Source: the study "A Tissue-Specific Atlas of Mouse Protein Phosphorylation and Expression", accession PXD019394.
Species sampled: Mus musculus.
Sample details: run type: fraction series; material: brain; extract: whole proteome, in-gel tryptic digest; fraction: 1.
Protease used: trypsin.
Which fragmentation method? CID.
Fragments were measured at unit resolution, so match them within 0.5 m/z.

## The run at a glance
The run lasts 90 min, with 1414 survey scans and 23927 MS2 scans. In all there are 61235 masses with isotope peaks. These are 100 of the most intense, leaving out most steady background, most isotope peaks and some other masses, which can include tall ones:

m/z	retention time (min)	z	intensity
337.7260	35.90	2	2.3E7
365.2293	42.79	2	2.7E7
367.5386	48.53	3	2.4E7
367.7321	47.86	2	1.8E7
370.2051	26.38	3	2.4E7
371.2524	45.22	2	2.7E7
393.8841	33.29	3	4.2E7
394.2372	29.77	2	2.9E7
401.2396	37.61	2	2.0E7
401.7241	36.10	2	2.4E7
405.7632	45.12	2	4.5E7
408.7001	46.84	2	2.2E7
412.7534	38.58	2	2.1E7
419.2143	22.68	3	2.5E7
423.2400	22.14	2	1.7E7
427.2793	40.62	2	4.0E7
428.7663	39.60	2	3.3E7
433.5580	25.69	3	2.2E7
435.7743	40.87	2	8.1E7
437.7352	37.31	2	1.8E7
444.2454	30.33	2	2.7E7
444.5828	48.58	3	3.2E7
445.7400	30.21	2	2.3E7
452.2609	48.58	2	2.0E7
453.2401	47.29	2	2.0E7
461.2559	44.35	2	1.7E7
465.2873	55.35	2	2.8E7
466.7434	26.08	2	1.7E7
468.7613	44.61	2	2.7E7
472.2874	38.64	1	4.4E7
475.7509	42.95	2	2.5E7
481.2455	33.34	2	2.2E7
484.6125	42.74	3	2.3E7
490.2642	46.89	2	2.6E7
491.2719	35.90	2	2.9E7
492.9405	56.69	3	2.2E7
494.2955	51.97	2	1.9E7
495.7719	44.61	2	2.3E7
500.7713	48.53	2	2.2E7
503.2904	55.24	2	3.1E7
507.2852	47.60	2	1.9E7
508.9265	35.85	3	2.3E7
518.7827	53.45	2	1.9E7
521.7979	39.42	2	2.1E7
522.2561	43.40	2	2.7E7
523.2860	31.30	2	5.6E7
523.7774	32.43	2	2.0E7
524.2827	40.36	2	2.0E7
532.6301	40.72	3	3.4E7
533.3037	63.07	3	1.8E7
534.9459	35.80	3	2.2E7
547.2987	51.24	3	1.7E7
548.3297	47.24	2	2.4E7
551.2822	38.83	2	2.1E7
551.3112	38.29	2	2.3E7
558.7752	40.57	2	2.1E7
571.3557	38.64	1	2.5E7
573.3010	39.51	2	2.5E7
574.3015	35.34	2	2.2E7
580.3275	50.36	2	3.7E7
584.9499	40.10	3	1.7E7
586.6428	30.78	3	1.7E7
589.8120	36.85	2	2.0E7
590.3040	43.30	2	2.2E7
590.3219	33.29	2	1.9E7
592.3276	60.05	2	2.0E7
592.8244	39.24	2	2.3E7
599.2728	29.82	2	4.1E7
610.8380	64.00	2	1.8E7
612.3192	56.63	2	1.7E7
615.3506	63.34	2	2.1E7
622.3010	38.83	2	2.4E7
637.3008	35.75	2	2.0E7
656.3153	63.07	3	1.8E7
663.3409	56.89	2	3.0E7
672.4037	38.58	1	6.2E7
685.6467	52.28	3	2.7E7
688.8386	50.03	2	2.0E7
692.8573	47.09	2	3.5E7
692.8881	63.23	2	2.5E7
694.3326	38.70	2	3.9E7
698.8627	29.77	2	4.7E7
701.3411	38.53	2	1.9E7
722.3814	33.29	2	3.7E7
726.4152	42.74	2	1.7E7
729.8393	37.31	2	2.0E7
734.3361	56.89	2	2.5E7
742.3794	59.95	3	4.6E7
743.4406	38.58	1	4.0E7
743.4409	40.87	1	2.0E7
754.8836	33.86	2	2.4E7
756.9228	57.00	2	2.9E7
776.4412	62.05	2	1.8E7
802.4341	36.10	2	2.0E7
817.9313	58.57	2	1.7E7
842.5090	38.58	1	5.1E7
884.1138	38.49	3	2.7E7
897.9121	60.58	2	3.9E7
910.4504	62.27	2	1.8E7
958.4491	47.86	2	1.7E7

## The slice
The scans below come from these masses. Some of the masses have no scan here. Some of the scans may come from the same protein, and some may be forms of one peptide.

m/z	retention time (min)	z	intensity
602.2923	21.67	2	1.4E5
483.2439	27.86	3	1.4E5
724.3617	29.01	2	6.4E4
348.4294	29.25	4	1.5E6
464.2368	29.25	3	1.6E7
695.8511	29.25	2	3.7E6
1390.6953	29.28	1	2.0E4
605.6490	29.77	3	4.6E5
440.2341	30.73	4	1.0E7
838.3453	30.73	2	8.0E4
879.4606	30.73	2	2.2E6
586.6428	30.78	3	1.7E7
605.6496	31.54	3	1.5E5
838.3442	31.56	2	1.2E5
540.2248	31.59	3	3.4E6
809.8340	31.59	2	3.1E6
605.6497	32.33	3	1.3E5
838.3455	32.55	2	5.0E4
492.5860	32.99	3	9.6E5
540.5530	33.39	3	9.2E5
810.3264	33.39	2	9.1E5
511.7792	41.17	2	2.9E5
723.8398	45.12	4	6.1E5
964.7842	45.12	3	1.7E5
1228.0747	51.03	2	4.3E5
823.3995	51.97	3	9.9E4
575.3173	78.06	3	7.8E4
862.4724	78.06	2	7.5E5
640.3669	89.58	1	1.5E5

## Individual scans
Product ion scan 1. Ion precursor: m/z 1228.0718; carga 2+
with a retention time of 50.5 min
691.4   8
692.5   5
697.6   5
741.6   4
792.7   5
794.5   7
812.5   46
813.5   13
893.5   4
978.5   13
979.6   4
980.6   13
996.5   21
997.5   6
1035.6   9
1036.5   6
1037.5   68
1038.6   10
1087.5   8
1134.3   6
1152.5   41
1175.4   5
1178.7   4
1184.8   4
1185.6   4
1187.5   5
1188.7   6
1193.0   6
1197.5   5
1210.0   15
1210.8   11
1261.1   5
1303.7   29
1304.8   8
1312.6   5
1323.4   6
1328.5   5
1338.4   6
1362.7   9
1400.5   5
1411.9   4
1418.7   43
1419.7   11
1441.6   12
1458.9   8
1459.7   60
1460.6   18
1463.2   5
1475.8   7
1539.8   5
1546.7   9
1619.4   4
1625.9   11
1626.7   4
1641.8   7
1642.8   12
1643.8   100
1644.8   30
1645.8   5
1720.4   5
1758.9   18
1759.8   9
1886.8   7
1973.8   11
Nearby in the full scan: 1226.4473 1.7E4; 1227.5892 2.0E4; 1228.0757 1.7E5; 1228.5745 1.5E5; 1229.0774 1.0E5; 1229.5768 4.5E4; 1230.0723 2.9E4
Candidates:
* APISLSQDPSPPLN(+0.98)GSTTSC(+57.02)GPDR: 99%
Source protein: Microtubule-associated protein 1A (Map1a, Q9QYR6)
What each peak is: 1643.8 = y16, 1037.5 = y10, 1459.7 = y14, 812.5 = b8, 1418.7 = b14, 1152.5 = y11, 1644.8 = y16 isotope, 1303.7 = b13, 996.5 = b10, 1460.6 = y14 isotope, 1758.9 = y17, 813.5 = b8 isotope, 978.5 = b10-H2O, 980.6 = y9, 1441.6 = y14-H2O, 1973.8 = y19, 1419.7 = b14 isotope, 1038.6 = y10 isotope, 1759.8 = y17 isotope, 1546.7 = y15, 1362.7 = y13, 1458.9 = b15-NH3, 1087.5 = y21++, 1304.8 = b13 isotope, 691.4 = y6, 1886.8 = y18, 1475.8 = b15, 794.5 = b8-H2O, 997.5 = b10 isotope, 697.6 = b7, 893.5 = y8

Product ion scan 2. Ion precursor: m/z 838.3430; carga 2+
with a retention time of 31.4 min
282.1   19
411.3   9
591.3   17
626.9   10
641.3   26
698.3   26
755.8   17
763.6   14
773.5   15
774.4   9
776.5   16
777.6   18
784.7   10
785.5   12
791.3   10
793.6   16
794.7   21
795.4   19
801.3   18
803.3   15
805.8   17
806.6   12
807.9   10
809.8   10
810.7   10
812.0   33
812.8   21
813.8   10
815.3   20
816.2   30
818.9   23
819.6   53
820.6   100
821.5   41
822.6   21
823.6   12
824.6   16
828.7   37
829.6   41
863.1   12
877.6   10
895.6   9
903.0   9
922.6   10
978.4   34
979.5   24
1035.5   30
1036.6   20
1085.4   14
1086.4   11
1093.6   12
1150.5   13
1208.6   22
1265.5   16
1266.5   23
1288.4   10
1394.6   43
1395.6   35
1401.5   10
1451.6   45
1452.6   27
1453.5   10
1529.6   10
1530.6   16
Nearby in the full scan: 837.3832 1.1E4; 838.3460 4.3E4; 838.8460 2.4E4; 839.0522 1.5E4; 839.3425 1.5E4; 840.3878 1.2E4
Candidates:
* SHWDDGTND(+57.02)SDLEK: 70%
Source protein: Microtubule-associated protein 1A (Map1a, Q9QYR6), if the peptide is right
What each peak is: 1451.6 = y12, 829.6 = precursor-H2O++, 978.4 = y8, 1035.5 = y9, 1452.6 = y12 isotope, 641.3 = b5, 698.3 = b6, 979.5 = y8 isotope, 1036.6 = y9 isotope, 591.3 = y5, 1265.5 = y11, 1085.4 = b9, 1150.5 = y10, 1086.4 = b9 isotope, 1529.6 = b13, 411.3 = b3

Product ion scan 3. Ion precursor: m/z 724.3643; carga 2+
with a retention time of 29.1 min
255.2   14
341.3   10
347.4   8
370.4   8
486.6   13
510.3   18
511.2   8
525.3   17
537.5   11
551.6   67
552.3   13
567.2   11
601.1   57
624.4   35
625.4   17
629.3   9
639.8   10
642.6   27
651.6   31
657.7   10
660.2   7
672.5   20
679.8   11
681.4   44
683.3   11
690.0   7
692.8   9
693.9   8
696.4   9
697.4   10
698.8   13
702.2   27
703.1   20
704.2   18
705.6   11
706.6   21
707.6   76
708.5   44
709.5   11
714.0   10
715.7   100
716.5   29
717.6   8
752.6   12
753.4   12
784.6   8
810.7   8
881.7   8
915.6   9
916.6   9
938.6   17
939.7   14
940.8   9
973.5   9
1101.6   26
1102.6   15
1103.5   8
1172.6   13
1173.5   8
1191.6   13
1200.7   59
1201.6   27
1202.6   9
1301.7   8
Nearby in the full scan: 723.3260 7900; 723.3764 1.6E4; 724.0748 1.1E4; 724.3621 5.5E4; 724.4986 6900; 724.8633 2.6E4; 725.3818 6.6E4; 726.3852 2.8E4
Candidates:
* TRHDE(+57.02)YLEVTK: 25%
* TRH(+57.02)DEYLEVTK: 10%
* TRHD(+57.02)EYLEVTK: 5%
These differ only in where the modification sits.
Source protein: Microtubule-associated protein 1A (Map1a, Q9QYR6), if the peptide is right
What each peak is (best match): 715.7 = precursor-H2O++, 551.6 = b8++, 1200.7 = b9, 601.1 = b9++, 651.6 = b10++, 1201.6 = b9 isotope, 1101.6 = b8, 510.3 = b4, 938.6 = y7, 1102.6 = b8 isotope, 1172.6 = y9-H2O or a9, 752.6 = y6, 696.4 = b5, 1301.7 = b10, 347.4 = y3, 511.2 = b4 isotope

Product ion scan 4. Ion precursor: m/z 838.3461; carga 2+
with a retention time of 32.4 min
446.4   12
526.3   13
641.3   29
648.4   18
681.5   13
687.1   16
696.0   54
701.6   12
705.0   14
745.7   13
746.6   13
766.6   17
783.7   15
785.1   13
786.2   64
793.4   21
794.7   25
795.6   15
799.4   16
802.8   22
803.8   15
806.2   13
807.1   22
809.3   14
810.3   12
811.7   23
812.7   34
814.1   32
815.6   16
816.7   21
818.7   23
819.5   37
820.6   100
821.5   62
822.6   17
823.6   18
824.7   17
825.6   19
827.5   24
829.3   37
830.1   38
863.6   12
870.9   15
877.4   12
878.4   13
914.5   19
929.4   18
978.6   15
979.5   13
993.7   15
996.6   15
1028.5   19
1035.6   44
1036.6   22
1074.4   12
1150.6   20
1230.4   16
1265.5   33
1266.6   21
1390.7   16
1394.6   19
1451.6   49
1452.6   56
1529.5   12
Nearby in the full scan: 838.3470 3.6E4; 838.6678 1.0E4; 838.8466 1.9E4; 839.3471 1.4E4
Candidates:
* SHWDDGTNDSDLE(+57.02)K: 70%
Source protein: Microtubule-associated protein 1A (Map1a, Q9QYR6), if the peptide is right
What each peak is: 1452.6 = y12 isotope, 1451.6 = y12, 1035.6 = y9, 829.3 = precursor-H2O++, 1265.5 = y11, 641.3 = b5, 1036.6 = y9 isotope, 1266.6 = y11 isotope, 1150.6 = y10, 1028.5 = b9, 648.4 = y5, 1230.4 = b11, 799.4 = b7, 978.6 = y8, 526.3 = b4, 446.4 = y3, 1529.5 = b13, 877.4 = y7

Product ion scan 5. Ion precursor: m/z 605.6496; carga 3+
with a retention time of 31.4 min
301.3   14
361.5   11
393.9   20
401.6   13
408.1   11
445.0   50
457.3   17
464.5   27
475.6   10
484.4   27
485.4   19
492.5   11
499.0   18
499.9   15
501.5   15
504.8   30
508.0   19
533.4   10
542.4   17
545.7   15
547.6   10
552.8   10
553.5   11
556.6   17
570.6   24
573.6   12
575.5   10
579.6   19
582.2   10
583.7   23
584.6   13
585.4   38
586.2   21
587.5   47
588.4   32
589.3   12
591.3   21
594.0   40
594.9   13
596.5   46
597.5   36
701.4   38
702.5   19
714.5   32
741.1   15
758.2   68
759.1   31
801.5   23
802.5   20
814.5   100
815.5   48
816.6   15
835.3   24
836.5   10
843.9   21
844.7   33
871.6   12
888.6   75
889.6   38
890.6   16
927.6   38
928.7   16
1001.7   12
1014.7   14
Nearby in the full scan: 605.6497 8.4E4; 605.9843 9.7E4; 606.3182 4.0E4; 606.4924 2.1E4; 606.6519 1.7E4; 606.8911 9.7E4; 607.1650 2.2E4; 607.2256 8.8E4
Candidates:
* (+57.02)-SSRPDTLLSSEQRPGK: 50%
* SSRPD(+57.02)TLLSSEQRPGK: 20%
These differ only in where the modification sits.
Source protein: Microtubule-associated protein 1A (Map1a, Q9QYR6), if the peptide is right
What each peak is (best match): 814.5 = b7, 888.6 = y8, 758.2 = b13++, 445.0 = y8++, 815.5 = b7 isotope, 927.6 = b8, 889.6 = y8 isotope, 701.4 = b6, 585.4 = y5, 714.5 = y6, 464.5 = b8++, 801.5 = y7, 702.5 = b6 isotope, 508.0 = b9++, 499.0 = b9-H2O++, 457.3 = y4 or a4, 928.7 = b8 isotope, 501.5 = y9++, 1014.7 = b9, 301.3 = y3, 1001.7 = y9

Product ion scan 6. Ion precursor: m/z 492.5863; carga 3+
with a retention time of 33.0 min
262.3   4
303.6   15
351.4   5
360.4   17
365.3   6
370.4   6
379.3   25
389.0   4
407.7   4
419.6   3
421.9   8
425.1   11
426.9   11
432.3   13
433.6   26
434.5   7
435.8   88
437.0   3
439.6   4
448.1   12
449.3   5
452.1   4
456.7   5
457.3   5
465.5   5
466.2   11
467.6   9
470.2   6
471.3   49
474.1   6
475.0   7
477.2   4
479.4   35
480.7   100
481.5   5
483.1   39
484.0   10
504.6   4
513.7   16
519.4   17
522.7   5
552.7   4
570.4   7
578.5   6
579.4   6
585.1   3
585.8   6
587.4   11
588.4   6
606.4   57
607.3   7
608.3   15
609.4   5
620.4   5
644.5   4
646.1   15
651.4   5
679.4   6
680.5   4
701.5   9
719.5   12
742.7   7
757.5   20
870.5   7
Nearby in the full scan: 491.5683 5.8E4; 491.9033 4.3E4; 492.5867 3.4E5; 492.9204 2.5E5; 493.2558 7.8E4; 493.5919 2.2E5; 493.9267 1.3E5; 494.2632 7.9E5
Candidates:
* SSRPDTLLSSEQR: 99%
Source protein: Microtubule-associated protein 1A (Map1a, Q9QYR6)
What each peak is: 435.8 = b8++, 606.4 = y5, 479.4 = b9++, 379.3 = b7++, 757.5 = b7, 360.4 = y6++, 519.4 = y4, 432.3 = y3, 719.5 = y6, 587.4 = b11++, 426.9 = b8-H2O++, 467.6 = y8++, 701.5 = y6-H2O, 870.5 = b8, 607.3 = y5 isotope, 644.5 = b6

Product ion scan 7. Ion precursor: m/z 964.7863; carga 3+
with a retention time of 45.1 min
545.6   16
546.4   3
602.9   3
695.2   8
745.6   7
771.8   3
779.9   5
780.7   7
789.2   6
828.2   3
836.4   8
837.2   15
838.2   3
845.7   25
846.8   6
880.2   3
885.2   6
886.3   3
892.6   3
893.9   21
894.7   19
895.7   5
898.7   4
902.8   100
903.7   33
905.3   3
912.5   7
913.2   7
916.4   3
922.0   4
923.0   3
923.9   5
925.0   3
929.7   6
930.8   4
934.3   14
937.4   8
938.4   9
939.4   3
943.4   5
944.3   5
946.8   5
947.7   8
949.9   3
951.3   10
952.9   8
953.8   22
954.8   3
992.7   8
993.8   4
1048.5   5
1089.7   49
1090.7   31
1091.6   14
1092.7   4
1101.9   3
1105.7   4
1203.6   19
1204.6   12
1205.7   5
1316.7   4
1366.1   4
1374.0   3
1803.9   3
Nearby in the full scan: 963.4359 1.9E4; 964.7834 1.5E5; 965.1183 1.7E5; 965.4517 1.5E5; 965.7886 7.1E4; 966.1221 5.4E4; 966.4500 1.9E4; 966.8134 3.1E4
Candidates:
* LSHSGDHEANGPGETSLNPPGFATATAEK: 99%
Source protein: Microtubule-associated protein 1A (Map1a, Q9QYR6)
What each peak is: 902.8 = b18++, 1089.7 = y11, 1090.7 = y11 isotope, 845.7 = b17++ or y17++, 1203.6 = y12, 545.6 = y11++, 837.2 = y17-H2O++ or b17-NH3++, 934.3 = b9, 1204.6 = y12 isotope, 951.3 = b19++, 836.4 = b17-H2O++, 992.7 = y10, 695.2 = b14++, 745.6 = b15++, 1048.5 = b10, 779.9 = b16-H2O++, 993.8 = y10 isotope, 1105.7 = b11, 1316.7 = y13, 1803.9 = b18

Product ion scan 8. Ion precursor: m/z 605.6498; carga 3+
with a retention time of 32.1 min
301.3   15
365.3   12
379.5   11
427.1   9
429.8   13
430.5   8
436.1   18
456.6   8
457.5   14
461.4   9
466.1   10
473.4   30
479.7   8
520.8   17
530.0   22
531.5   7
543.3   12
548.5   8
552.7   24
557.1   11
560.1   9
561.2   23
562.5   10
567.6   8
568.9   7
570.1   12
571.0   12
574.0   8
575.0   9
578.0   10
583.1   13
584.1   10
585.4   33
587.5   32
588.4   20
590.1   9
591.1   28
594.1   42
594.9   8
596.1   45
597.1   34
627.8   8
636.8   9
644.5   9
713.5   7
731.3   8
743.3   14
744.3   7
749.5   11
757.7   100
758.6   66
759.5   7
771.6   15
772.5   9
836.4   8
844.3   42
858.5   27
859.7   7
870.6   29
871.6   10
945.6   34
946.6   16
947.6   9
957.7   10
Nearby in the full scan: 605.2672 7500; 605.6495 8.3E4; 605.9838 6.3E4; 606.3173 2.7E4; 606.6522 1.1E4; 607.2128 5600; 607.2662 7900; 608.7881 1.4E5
Against scan 6, the neutral mass is about 339.19 Da heavier. The peaks in common include scan 6's b6, b7++, b8, b8++ and b9++. Moved by the same mass, divided by the ion's charge: scan 6's y3 to 771.6 (y6 here), y4 to 858.5 (y7 here), y5 to 945.6 (y8 here), y6++ to 530.0 (y9++ here).
Candidates:
* SSRPDTLLSSE(+57.02)QRPGK: 75%
Source protein: Microtubule-associated protein 1A (Map1a, Q9QYR6), if the peptide is right
What each peak is: 757.7 = b7 or b13++, 945.6 = y8, 585.4 = y5, 473.4 = y8++, 870.6 = b8, 858.5 = y7, 530.0 = y9++, 436.1 = b8++, 946.6 = y8 isotope, 771.6 = y6, 301.3 = y3, 457.5 = y4, 743.3 = y13++, 543.3 = b5, 379.5 = b7++, 871.6 = b8 isotope, 957.7 = b9, 644.5 = b6, 772.5 = y6 isotope, 567.6 = y5-H2O, 479.7 = b9++, 859.7 = y7 isotope

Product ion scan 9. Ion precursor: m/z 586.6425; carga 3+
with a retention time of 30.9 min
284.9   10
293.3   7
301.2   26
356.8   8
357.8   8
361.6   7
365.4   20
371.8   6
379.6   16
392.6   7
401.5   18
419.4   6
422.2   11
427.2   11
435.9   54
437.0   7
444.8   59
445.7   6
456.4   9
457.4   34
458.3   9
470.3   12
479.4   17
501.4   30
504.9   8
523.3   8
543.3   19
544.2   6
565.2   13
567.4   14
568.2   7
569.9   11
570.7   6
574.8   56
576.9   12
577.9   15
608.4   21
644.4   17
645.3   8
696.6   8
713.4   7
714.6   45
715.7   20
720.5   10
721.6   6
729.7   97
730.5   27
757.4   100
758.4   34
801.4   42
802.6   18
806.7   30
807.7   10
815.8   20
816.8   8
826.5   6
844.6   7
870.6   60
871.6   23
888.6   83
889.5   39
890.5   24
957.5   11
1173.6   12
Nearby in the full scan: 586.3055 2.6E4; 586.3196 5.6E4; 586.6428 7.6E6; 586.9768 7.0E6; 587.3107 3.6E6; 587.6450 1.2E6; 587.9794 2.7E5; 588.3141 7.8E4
Relative to scan 6, this peptide measures about 282.17 Da heavier. The peaks in common include scan 6's b6, b7, b7++, b8, b8++ and b9++. Moved by the same mass, divided by the ion's charge: scan 6's y4 to 801.4 (y7 here), y5 to 888.6 (y8 here), y6++ to 501.4 (y9++ here), y8++ to 608.4 (y11++ here).
Candidates:
* SSRPDTLLSSEQRPGK: 99%
Source protein: Microtubule-associated protein 1A (Map1a, Q9QYR6)
What each peak is: 757.4 = b7, 729.7 = b13++, 888.6 = y8, 870.6 = b8, 444.8 = y8++, 435.9 = b8++, 714.6 = y6 or y13++, 801.4 = y7, 889.5 = y8 isotope, 457.4 = y4, 758.4 = b7 isotope, 806.7 = b15++, 501.4 = y9++, 301.2 = y3, 871.6 = b8 isotope, 608.4 = y11++, 543.3 = b5, 401.5 = y7++, 802.6 = y7 isotope, 644.4 = b6, 479.4 = b9++, 379.6 = b7++, 567.4 = y5-H2O, 1173.6 = b11, 470.3 = b9-H2O++, 957.5 = b9, 720.5 = b13-H2O++, 458.3 = y4 isotope, 645.3 = b6 isotope, 696.6 = y6-H2O, 568.2 = y5-H2O isotope, 293.3 = y5++, 544.2 = b5 isotope

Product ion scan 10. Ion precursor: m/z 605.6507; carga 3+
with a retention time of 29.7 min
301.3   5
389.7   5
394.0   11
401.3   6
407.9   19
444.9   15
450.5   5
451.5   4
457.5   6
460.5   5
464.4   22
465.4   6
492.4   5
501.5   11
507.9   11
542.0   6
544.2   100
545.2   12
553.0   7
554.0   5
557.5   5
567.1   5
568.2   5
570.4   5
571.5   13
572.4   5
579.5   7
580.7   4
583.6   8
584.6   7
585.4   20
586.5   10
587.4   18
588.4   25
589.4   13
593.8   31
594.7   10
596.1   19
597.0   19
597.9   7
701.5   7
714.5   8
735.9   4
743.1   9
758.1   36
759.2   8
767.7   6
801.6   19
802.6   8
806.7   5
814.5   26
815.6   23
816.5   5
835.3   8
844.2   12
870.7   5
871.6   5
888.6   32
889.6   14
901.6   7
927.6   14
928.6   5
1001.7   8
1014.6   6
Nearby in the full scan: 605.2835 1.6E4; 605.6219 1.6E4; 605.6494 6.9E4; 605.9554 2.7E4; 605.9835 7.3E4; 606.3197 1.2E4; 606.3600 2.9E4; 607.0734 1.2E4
Relative to scan 9, this peptide measures about 57.02 Da heavier. Recurring here: scan 9's y3, y7, y7++, y8, y8++ and y9++. Moved by the same mass, divided by the ion's charge: scan 9's b6 to 701.5, b7 to 814.5, b7++ to 407.9, b8 to 927.6, b8++ to 464.4.
Candidates:
* SSRPD(+57.02)TLLSSEQRPGK: 55%
* (+57.02)-SSRPDTLLSSEQRPGK: 15%
These differ only in where the modification sits.
Source protein: Microtubule-associated protein 1A (Map1a, Q9QYR6), if the peptide is right
What each peak is (best match): 758.1 = b13++, 888.6 = y8, 814.5 = b7, 464.4 = b8++, 585.4 = y5, 407.9 = b7++, 801.6 = y7, 444.9 = y8++, 927.6 = b8, 889.6 = y8 isotope, 507.9 = b9++, 501.5 = y9++, 586.5 = y5 isotope, 743.1 = y13++, 802.6 = y7 isotope, 714.5 = y6, 1001.7 = y9, 701.5 = b6, 401.3 = y7++, 1014.6 = b9, 806.7 = b14++, 301.3 = y3, 928.6 = b8 isotope

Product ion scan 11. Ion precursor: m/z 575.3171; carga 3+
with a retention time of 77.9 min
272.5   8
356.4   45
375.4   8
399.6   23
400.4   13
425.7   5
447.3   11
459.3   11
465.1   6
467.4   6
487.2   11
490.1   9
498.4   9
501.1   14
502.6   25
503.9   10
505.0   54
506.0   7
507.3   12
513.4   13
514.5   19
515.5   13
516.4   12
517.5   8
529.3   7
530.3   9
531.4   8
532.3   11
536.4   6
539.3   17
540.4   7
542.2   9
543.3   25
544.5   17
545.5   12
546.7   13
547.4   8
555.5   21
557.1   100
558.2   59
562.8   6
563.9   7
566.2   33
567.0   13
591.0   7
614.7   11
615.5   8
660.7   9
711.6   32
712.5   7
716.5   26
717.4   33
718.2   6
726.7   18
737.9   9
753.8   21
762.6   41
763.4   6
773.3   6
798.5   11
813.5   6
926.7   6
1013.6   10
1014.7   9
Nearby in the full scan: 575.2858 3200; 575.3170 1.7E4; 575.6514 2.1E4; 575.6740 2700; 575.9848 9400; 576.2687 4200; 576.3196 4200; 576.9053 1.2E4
Candidates:
* SLWDLTPLSPAPLASR: 99%
Source protein: Microtubule-associated protein 1A (Map1a, Q9QYR6)
What each peak is: 505.0 = y10++, 356.4 = y7++, 762.6 = y14++, 711.6 = y7, 716.5 = b6, 543.3 = y5, 555.5 = y11++, 507.3 = b9++, 798.5 = y8, 614.7 = y6, 1013.6 = b9, 498.4 = b9-H2O++, 272.5 = y5++, 712.5 = y7 isotope, 926.7 = b8, 813.5 = b7

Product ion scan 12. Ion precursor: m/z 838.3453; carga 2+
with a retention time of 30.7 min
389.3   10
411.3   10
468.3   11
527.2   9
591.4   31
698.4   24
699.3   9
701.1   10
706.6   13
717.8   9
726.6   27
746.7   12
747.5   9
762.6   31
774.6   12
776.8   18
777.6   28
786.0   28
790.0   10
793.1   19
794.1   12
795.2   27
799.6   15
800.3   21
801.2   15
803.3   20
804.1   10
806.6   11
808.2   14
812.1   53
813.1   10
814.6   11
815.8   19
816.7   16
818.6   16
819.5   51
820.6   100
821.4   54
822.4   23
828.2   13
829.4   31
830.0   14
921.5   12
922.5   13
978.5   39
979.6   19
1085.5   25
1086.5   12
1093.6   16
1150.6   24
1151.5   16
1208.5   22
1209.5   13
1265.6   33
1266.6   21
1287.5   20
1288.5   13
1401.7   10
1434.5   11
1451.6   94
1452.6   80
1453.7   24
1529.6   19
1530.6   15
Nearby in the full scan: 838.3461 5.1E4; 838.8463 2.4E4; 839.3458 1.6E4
Candidates: unassigned

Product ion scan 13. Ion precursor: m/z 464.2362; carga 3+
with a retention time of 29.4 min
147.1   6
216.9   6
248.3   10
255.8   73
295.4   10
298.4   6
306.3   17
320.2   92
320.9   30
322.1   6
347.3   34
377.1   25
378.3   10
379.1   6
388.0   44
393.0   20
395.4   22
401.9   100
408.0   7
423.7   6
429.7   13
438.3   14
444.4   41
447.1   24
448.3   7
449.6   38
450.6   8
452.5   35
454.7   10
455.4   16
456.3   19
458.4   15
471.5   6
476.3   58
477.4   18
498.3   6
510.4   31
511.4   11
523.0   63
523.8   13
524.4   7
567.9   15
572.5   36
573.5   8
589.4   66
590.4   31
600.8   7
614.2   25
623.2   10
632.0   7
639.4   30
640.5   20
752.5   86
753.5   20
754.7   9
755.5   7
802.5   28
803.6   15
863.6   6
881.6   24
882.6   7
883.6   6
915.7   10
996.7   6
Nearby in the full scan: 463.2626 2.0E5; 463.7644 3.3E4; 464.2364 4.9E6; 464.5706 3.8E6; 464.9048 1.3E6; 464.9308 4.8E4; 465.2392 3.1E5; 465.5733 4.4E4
Candidates:
* TRHDEYLEVTK: 99%
Source protein: Microtubule-associated protein 1A (Map1a, Q9QYR6)
What each peak is: 401.9 = b6++, 320.2 = b5++, 752.5 = y6, 255.8 = b4++, 589.4 = y5, 523.0 = b8++, 476.3 = y4, 572.5 = b9++, 347.3 = y3, 590.4 = y5 isotope, 510.4 = b4, 639.4 = b5, 802.5 = b6, 377.1 = y6++, 881.6 = y7, 395.4 = b3, 753.5 = y6 isotope, 393.0 = b6-H2O++, 477.4 = y4 isotope, 803.6 = b6 isotope, 511.4 = b4 isotope, 623.2 = b10++, 248.3 = y2, 295.4 = y5++, 915.7 = b7, 882.6 = y7 isotope, 863.6 = y7-H2O, 996.7 = y8, 147.1 = y1

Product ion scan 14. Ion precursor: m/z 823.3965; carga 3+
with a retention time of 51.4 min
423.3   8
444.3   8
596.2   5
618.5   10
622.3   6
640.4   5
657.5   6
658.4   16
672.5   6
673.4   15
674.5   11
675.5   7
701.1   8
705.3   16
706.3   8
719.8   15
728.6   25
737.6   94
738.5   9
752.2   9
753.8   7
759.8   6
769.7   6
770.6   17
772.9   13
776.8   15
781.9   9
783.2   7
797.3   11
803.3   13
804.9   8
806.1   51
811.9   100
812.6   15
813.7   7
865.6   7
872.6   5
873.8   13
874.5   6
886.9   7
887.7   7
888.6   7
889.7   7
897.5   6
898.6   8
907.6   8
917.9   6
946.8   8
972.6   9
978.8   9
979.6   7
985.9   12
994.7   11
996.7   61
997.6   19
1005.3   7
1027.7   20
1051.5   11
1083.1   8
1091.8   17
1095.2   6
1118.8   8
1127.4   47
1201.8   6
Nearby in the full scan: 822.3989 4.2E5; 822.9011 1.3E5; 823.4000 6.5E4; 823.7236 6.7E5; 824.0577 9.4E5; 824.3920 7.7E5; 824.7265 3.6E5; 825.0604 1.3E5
Candidates:
* APISLSQDPSPPLNGSTTSC(+71.04)GPDR: 40%
Source protein: Microtubule-associated protein 1A (Map1a, Q9QYR6), if the peptide is right
What each peak is: 996.7 = b10, 806.1 = y7, 997.6 = b10 isotope, 705.3 = y6, 812.6 = b8, 873.8 = b18-H2O++, 1051.5 = y10, 618.5 = y5, 444.3 = y4, 907.6 = y8, 706.3 = y6 isotope, 813.7 = b8 isotope

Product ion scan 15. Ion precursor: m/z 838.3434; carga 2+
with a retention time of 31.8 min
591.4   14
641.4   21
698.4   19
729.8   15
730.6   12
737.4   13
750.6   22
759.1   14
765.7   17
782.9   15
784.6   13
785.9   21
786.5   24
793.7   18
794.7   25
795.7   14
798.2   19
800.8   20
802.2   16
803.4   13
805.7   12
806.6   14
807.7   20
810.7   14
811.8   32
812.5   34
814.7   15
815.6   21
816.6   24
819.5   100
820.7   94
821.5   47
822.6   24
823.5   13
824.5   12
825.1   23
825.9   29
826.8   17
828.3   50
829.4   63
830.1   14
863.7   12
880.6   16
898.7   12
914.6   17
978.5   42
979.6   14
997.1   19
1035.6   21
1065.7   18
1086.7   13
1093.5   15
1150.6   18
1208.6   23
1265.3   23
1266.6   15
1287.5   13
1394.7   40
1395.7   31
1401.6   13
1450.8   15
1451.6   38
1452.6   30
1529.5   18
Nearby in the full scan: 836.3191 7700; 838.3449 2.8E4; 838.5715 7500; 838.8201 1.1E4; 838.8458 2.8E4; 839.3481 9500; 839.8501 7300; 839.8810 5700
Candidates: no confident match

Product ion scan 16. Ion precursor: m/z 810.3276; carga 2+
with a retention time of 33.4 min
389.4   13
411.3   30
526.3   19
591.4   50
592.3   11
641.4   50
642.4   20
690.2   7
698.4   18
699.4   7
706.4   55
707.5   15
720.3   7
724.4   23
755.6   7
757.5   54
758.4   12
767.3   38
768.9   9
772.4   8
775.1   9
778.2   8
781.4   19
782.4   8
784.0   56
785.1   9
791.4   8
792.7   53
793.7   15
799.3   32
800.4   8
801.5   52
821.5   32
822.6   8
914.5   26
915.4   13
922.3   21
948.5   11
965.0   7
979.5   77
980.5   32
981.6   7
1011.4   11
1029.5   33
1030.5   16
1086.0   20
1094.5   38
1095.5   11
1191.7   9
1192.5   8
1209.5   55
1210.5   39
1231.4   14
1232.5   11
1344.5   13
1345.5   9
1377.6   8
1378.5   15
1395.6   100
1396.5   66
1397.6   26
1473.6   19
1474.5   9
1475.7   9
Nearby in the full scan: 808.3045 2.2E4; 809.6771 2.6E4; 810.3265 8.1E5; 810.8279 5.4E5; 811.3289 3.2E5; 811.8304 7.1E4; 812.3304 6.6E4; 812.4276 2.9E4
Candidates:
* SHWDDGTN(+0.98)DSDLEK: 99%
Source protein: Microtubule-associated protein 1A (Map1a, Q9QYR6)
What each peak is: 1395.6 = y12, 979.5 = y9, 1396.5 = y12 isotope, 706.4 = y6, 1209.5 = y11, 801.5 = precursor-H2O++, 591.4 = y5, 641.4 = b5, 1210.5 = y11 isotope, 1094.5 = y10, 767.3 = y13++, 1029.5 = b9, 980.5 = y9 isotope, 799.3 = b7, 821.5 = y7, 411.3 = b3, 914.5 = b8, 922.3 = y8, 642.4 = b5 isotope, 526.3 = b4, 1473.6 = b13, 781.4 = b7-H2O, 698.4 = b6, 1030.5 = b9 isotope, 1378.5 = y12-NH3, 707.5 = y6 isotope, 1231.4 = b11, 389.4 = y3, 915.4 = b8 isotope, 1344.5 = b12, 1232.5 = b11 isotope, 1095.5 = y10 isotope, 1011.4 = b9-H2O, 592.3 = y5 isotope, 1345.5 = b12 isotope, 1474.5 = b13 isotope, 822.6 = y7 isotope, 782.4 = b7-H2O isotope, 1377.6 = y12-H2O, 800.4 = b7 isotope, 699.4 = b6 isotope

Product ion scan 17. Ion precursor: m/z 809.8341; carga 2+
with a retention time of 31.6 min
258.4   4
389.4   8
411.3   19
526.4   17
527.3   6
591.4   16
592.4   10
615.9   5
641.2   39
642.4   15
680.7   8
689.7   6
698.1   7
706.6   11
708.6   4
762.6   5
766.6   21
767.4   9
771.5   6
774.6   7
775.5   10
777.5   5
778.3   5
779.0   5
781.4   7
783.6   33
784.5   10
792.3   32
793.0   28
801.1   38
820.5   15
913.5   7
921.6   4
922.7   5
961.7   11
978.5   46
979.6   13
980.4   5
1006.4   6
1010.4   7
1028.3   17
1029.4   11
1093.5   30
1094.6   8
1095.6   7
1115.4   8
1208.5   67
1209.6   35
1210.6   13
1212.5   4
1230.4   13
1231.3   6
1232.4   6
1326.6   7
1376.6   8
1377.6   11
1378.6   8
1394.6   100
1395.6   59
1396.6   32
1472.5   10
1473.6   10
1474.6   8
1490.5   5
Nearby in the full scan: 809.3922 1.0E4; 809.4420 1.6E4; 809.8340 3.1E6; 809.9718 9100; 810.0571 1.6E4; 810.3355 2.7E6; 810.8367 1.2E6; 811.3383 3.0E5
Against scan 16, this peptide measures about 0.99 Da lighter. Recurring here: that scan's b3, b4, b5, y3, y5 and y6.
Candidates:
* SHWDDGTNDSDLEK: 99%
Source protein: Microtubule-associated protein 1A (Map1a, Q9QYR6)
What each peak is: 1394.6 = y12, 1208.5 = y11, 1395.6 = y12 isotope, 978.5 = y9, 641.2 = b5, 801.1 = precursor-H2O++, 1209.6 = y11 isotope, 1093.5 = y10, 766.6 = y13++, 411.3 = b3, 526.4 = b4, 1028.3 = b9, 591.4 = y5, 642.4 = b5 isotope, 820.5 = y7, 1230.4 = b11, 979.6 = y9 isotope, 1377.6 = y12-NH3, 706.6 = y6, 1029.4 = b9 isotope, 1473.6 = b13 isotope, 1472.5 = b13, 1376.6 = y12-H2O, 389.4 = y3, 1094.6 = y10 isotope, 1378.6 = y12-NH3 isotope, 1115.4 = b10, 781.4 = b7-H2O, 913.5 = b8, 1326.6 = b12-NH3, 1010.4 = b9-H2O, 527.3 = b4 isotope, 771.5 = a7, 1231.3 = b11 isotope, 1212.5 = b11-H2O, 921.6 = y8

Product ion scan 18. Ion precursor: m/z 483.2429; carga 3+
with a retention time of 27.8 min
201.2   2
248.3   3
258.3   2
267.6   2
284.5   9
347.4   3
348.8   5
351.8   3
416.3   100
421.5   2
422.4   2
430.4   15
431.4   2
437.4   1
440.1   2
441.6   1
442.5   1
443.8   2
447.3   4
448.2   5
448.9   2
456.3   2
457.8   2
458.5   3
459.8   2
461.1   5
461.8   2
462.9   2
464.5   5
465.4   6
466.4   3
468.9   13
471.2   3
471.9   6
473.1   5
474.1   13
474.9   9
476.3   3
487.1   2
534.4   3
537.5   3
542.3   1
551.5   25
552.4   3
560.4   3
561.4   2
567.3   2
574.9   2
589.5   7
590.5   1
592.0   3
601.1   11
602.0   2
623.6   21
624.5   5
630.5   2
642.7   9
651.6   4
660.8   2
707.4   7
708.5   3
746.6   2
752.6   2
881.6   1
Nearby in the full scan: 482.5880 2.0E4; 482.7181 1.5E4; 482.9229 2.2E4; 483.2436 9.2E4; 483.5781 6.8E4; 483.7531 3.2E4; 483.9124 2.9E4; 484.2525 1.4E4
Candidates:
* TRH(+57.02)DEYLEVTK: 35%
* TRHD(+57.02)EYLEVTK: 30%
* (+57.02)-TRHDEYLEVTK: 5%
These differ only in where the modification sits.
Source protein: Microtubule-associated protein 1A (Map1a, Q9QYR6), if the peptide is right
What each peak is (best match): 551.5 = b8++, 430.4 = b6++, 601.1 = b9++, 284.5 = b4++, 642.7 = b10-H2O++ or b10-NH3++, 589.5 = y5, 348.8 = b5++, 651.6 = b10++, 248.3 = y2, 476.3 = y4, 258.3 = b2, 590.5 = y5 isotope

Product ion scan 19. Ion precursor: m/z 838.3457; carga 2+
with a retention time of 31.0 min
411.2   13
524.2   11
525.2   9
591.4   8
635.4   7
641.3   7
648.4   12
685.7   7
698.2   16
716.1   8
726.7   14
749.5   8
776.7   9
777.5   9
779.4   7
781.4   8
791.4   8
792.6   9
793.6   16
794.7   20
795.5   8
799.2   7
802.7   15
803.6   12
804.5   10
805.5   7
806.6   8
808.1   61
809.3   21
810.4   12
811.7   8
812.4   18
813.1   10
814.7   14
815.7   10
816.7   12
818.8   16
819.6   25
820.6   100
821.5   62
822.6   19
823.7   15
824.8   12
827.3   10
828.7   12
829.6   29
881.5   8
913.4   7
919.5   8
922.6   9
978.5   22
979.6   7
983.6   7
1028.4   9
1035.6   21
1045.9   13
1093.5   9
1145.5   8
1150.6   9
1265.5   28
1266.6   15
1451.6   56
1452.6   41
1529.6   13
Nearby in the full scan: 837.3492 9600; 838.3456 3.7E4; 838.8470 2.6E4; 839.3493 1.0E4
Candidates:
* SHWDDGTNDSD(+57.02)LEK: 40%
* SHWDDGTNDSDLE(+57.02)K: 30%
These differ only in where the modification sits.
Source protein: Microtubule-associated protein 1A (Map1a, Q9QYR6), if the peptide is right
What each peak is (best match): 1451.6 = y12, 1452.6 = y12 isotope, 829.6 = precursor-H2O++, 1265.5 = y11, 978.5 = y8, 698.2 = b6, 1266.6 = y11 isotope, 1529.6 = b13, 411.2 = b3, 648.4 = y5, 1150.6 = y10, 1028.4 = b9, 781.4 = b7-H2O, 635.4 = b11-H2O++, 979.6 = y8 isotope, 799.2 = b7, 913.4 = b8, 641.3 = b5

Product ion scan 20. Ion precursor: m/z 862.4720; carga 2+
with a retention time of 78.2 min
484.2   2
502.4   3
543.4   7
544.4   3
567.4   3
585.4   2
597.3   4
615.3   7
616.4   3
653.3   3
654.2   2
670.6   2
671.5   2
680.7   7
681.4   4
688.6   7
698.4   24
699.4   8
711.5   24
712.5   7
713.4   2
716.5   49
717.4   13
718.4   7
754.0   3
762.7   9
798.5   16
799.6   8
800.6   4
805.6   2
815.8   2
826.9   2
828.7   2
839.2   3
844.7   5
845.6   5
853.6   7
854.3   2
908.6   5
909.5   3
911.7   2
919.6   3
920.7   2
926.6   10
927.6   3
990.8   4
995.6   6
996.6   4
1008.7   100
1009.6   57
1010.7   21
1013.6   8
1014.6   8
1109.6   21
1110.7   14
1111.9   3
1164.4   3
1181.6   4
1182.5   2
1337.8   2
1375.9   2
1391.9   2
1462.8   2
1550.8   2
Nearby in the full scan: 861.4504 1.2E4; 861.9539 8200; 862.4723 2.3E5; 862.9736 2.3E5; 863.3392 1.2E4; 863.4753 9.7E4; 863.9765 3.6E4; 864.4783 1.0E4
Same neutral mass as scan 11, in a different charge state and at about the same time. The peaks in common include scan 11's b6, b8, b9, y5, y7, y8 and y14++.
Candidates:
* SLWDLTPLSPAPLASR: 99%
Source protein: Microtubule-associated protein 1A (Map1a, Q9QYR6)
What each peak is: 1008.7 = y10, 1009.6 = y10 isotope, 716.5 = b6, 698.4 = b6-H2O, 711.5 = y7, 1109.6 = y11, 798.5 = y8, 717.4 = b6 isotope, 926.6 = b8, 762.7 = y14++, 1013.6 = b9, 699.4 = b6-H2O isotope, 799.6 = y8 isotope, 853.6 = precursor-H2O++, 543.4 = y5, 615.3 = b5, 712.5 = y7 isotope, 688.6 = a6, 995.6 = b9-H2O, 908.6 = b8-H2O, 1181.6 = b11, 996.6 = b9-H2O isotope, 909.5 = b8-H2O isotope, 927.6 = b8 isotope, 544.4 = y5 isotope, 616.4 = b5 isotope, 502.4 = b4, 1462.8 = b14, 1337.8 = y13, 1182.5 = b11 isotope, 1391.9 = b13

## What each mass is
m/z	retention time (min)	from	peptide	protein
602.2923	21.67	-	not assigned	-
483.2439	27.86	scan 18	TRH(+57.02)DEYLEVTK (only a guess)	Map1a, if the peptide is right
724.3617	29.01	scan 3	TRHDE(+57.02)YLEVTK (only a guess)	Map1a, if the peptide is right
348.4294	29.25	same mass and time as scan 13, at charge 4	TRHDEYLEVTK	Map1a
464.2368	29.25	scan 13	TRHDEYLEVTK	Map1a
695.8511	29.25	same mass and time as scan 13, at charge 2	TRHDEYLEVTK	Map1a
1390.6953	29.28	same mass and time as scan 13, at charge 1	TRHDEYLEVTK	Map1a
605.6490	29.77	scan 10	SSRPD(+57.02)TLLSSEQRPGK (uncertain)	Map1a, if the peptide is right
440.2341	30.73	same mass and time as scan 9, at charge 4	SSRPDTLLSSEQRPGK	Map1a
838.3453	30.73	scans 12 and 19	SHWDDGTNDSD(+57.02)LEK (only a guess)	Map1a, if the peptide is right
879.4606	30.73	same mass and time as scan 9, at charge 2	SSRPDTLLSSEQRPGK	Map1a
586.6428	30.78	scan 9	SSRPDTLLSSEQRPGK	Map1a
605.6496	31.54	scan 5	(+57.02)-SSRPDTLLSSEQRPGK (uncertain)	Map1a, if the peptide is right
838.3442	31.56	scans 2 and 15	SHWDDGTND(+57.02)SDLEK (uncertain)	Map1a, if the peptide is right
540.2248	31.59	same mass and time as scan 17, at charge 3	SHWDDGTNDSDLEK	Map1a
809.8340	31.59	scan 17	SHWDDGTNDSDLEK	Map1a
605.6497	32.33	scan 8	SSRPDTLLSSE(+57.02)QRPGK (uncertain)	Map1a, if the peptide is right
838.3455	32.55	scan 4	SHWDDGTNDSDLE(+57.02)K (uncertain)	Map1a, if the peptide is right
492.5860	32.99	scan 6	SSRPDTLLSSEQR	Map1a
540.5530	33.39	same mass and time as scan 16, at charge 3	SHWDDGTN(+0.98)DSDLEK	Map1a
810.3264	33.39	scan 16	SHWDDGTN(+0.98)DSDLEK	Map1a
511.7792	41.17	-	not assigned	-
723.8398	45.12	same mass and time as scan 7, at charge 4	LSHSGDHEANGPGETSLNPPGFATATAEK	Map1a
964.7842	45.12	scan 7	LSHSGDHEANGPGETSLNPPGFATATAEK	Map1a
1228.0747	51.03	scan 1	APISLSQDPSPPLN(+0.98)GSTTSC(+57.02)GPDR	Map1a
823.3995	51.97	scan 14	APISLSQDPSPPLNGSTTSC(+71.04)GPDR (only a guess)	Map1a, if the peptide is right
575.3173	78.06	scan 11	SLWDLTPLSPAPLASR	Map1a
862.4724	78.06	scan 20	SLWDLTPLSPAPLASR	Map1a
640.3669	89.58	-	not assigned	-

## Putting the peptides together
- Scans 1, 6, 7, 9, 11, 13, 16, 17 and 20: 7 peptides of Microtubule-associated protein 1A (Map1a, Q9QYR6). These scans cover residues 2039-2062, 2073-2086, 2186-2196, 2273-2288, 2329-2357 and 2378-2393 of its 2776 residues. Scans 2, 3, 4, 5, 8, 10, 14, 18 and 19 may belong here too.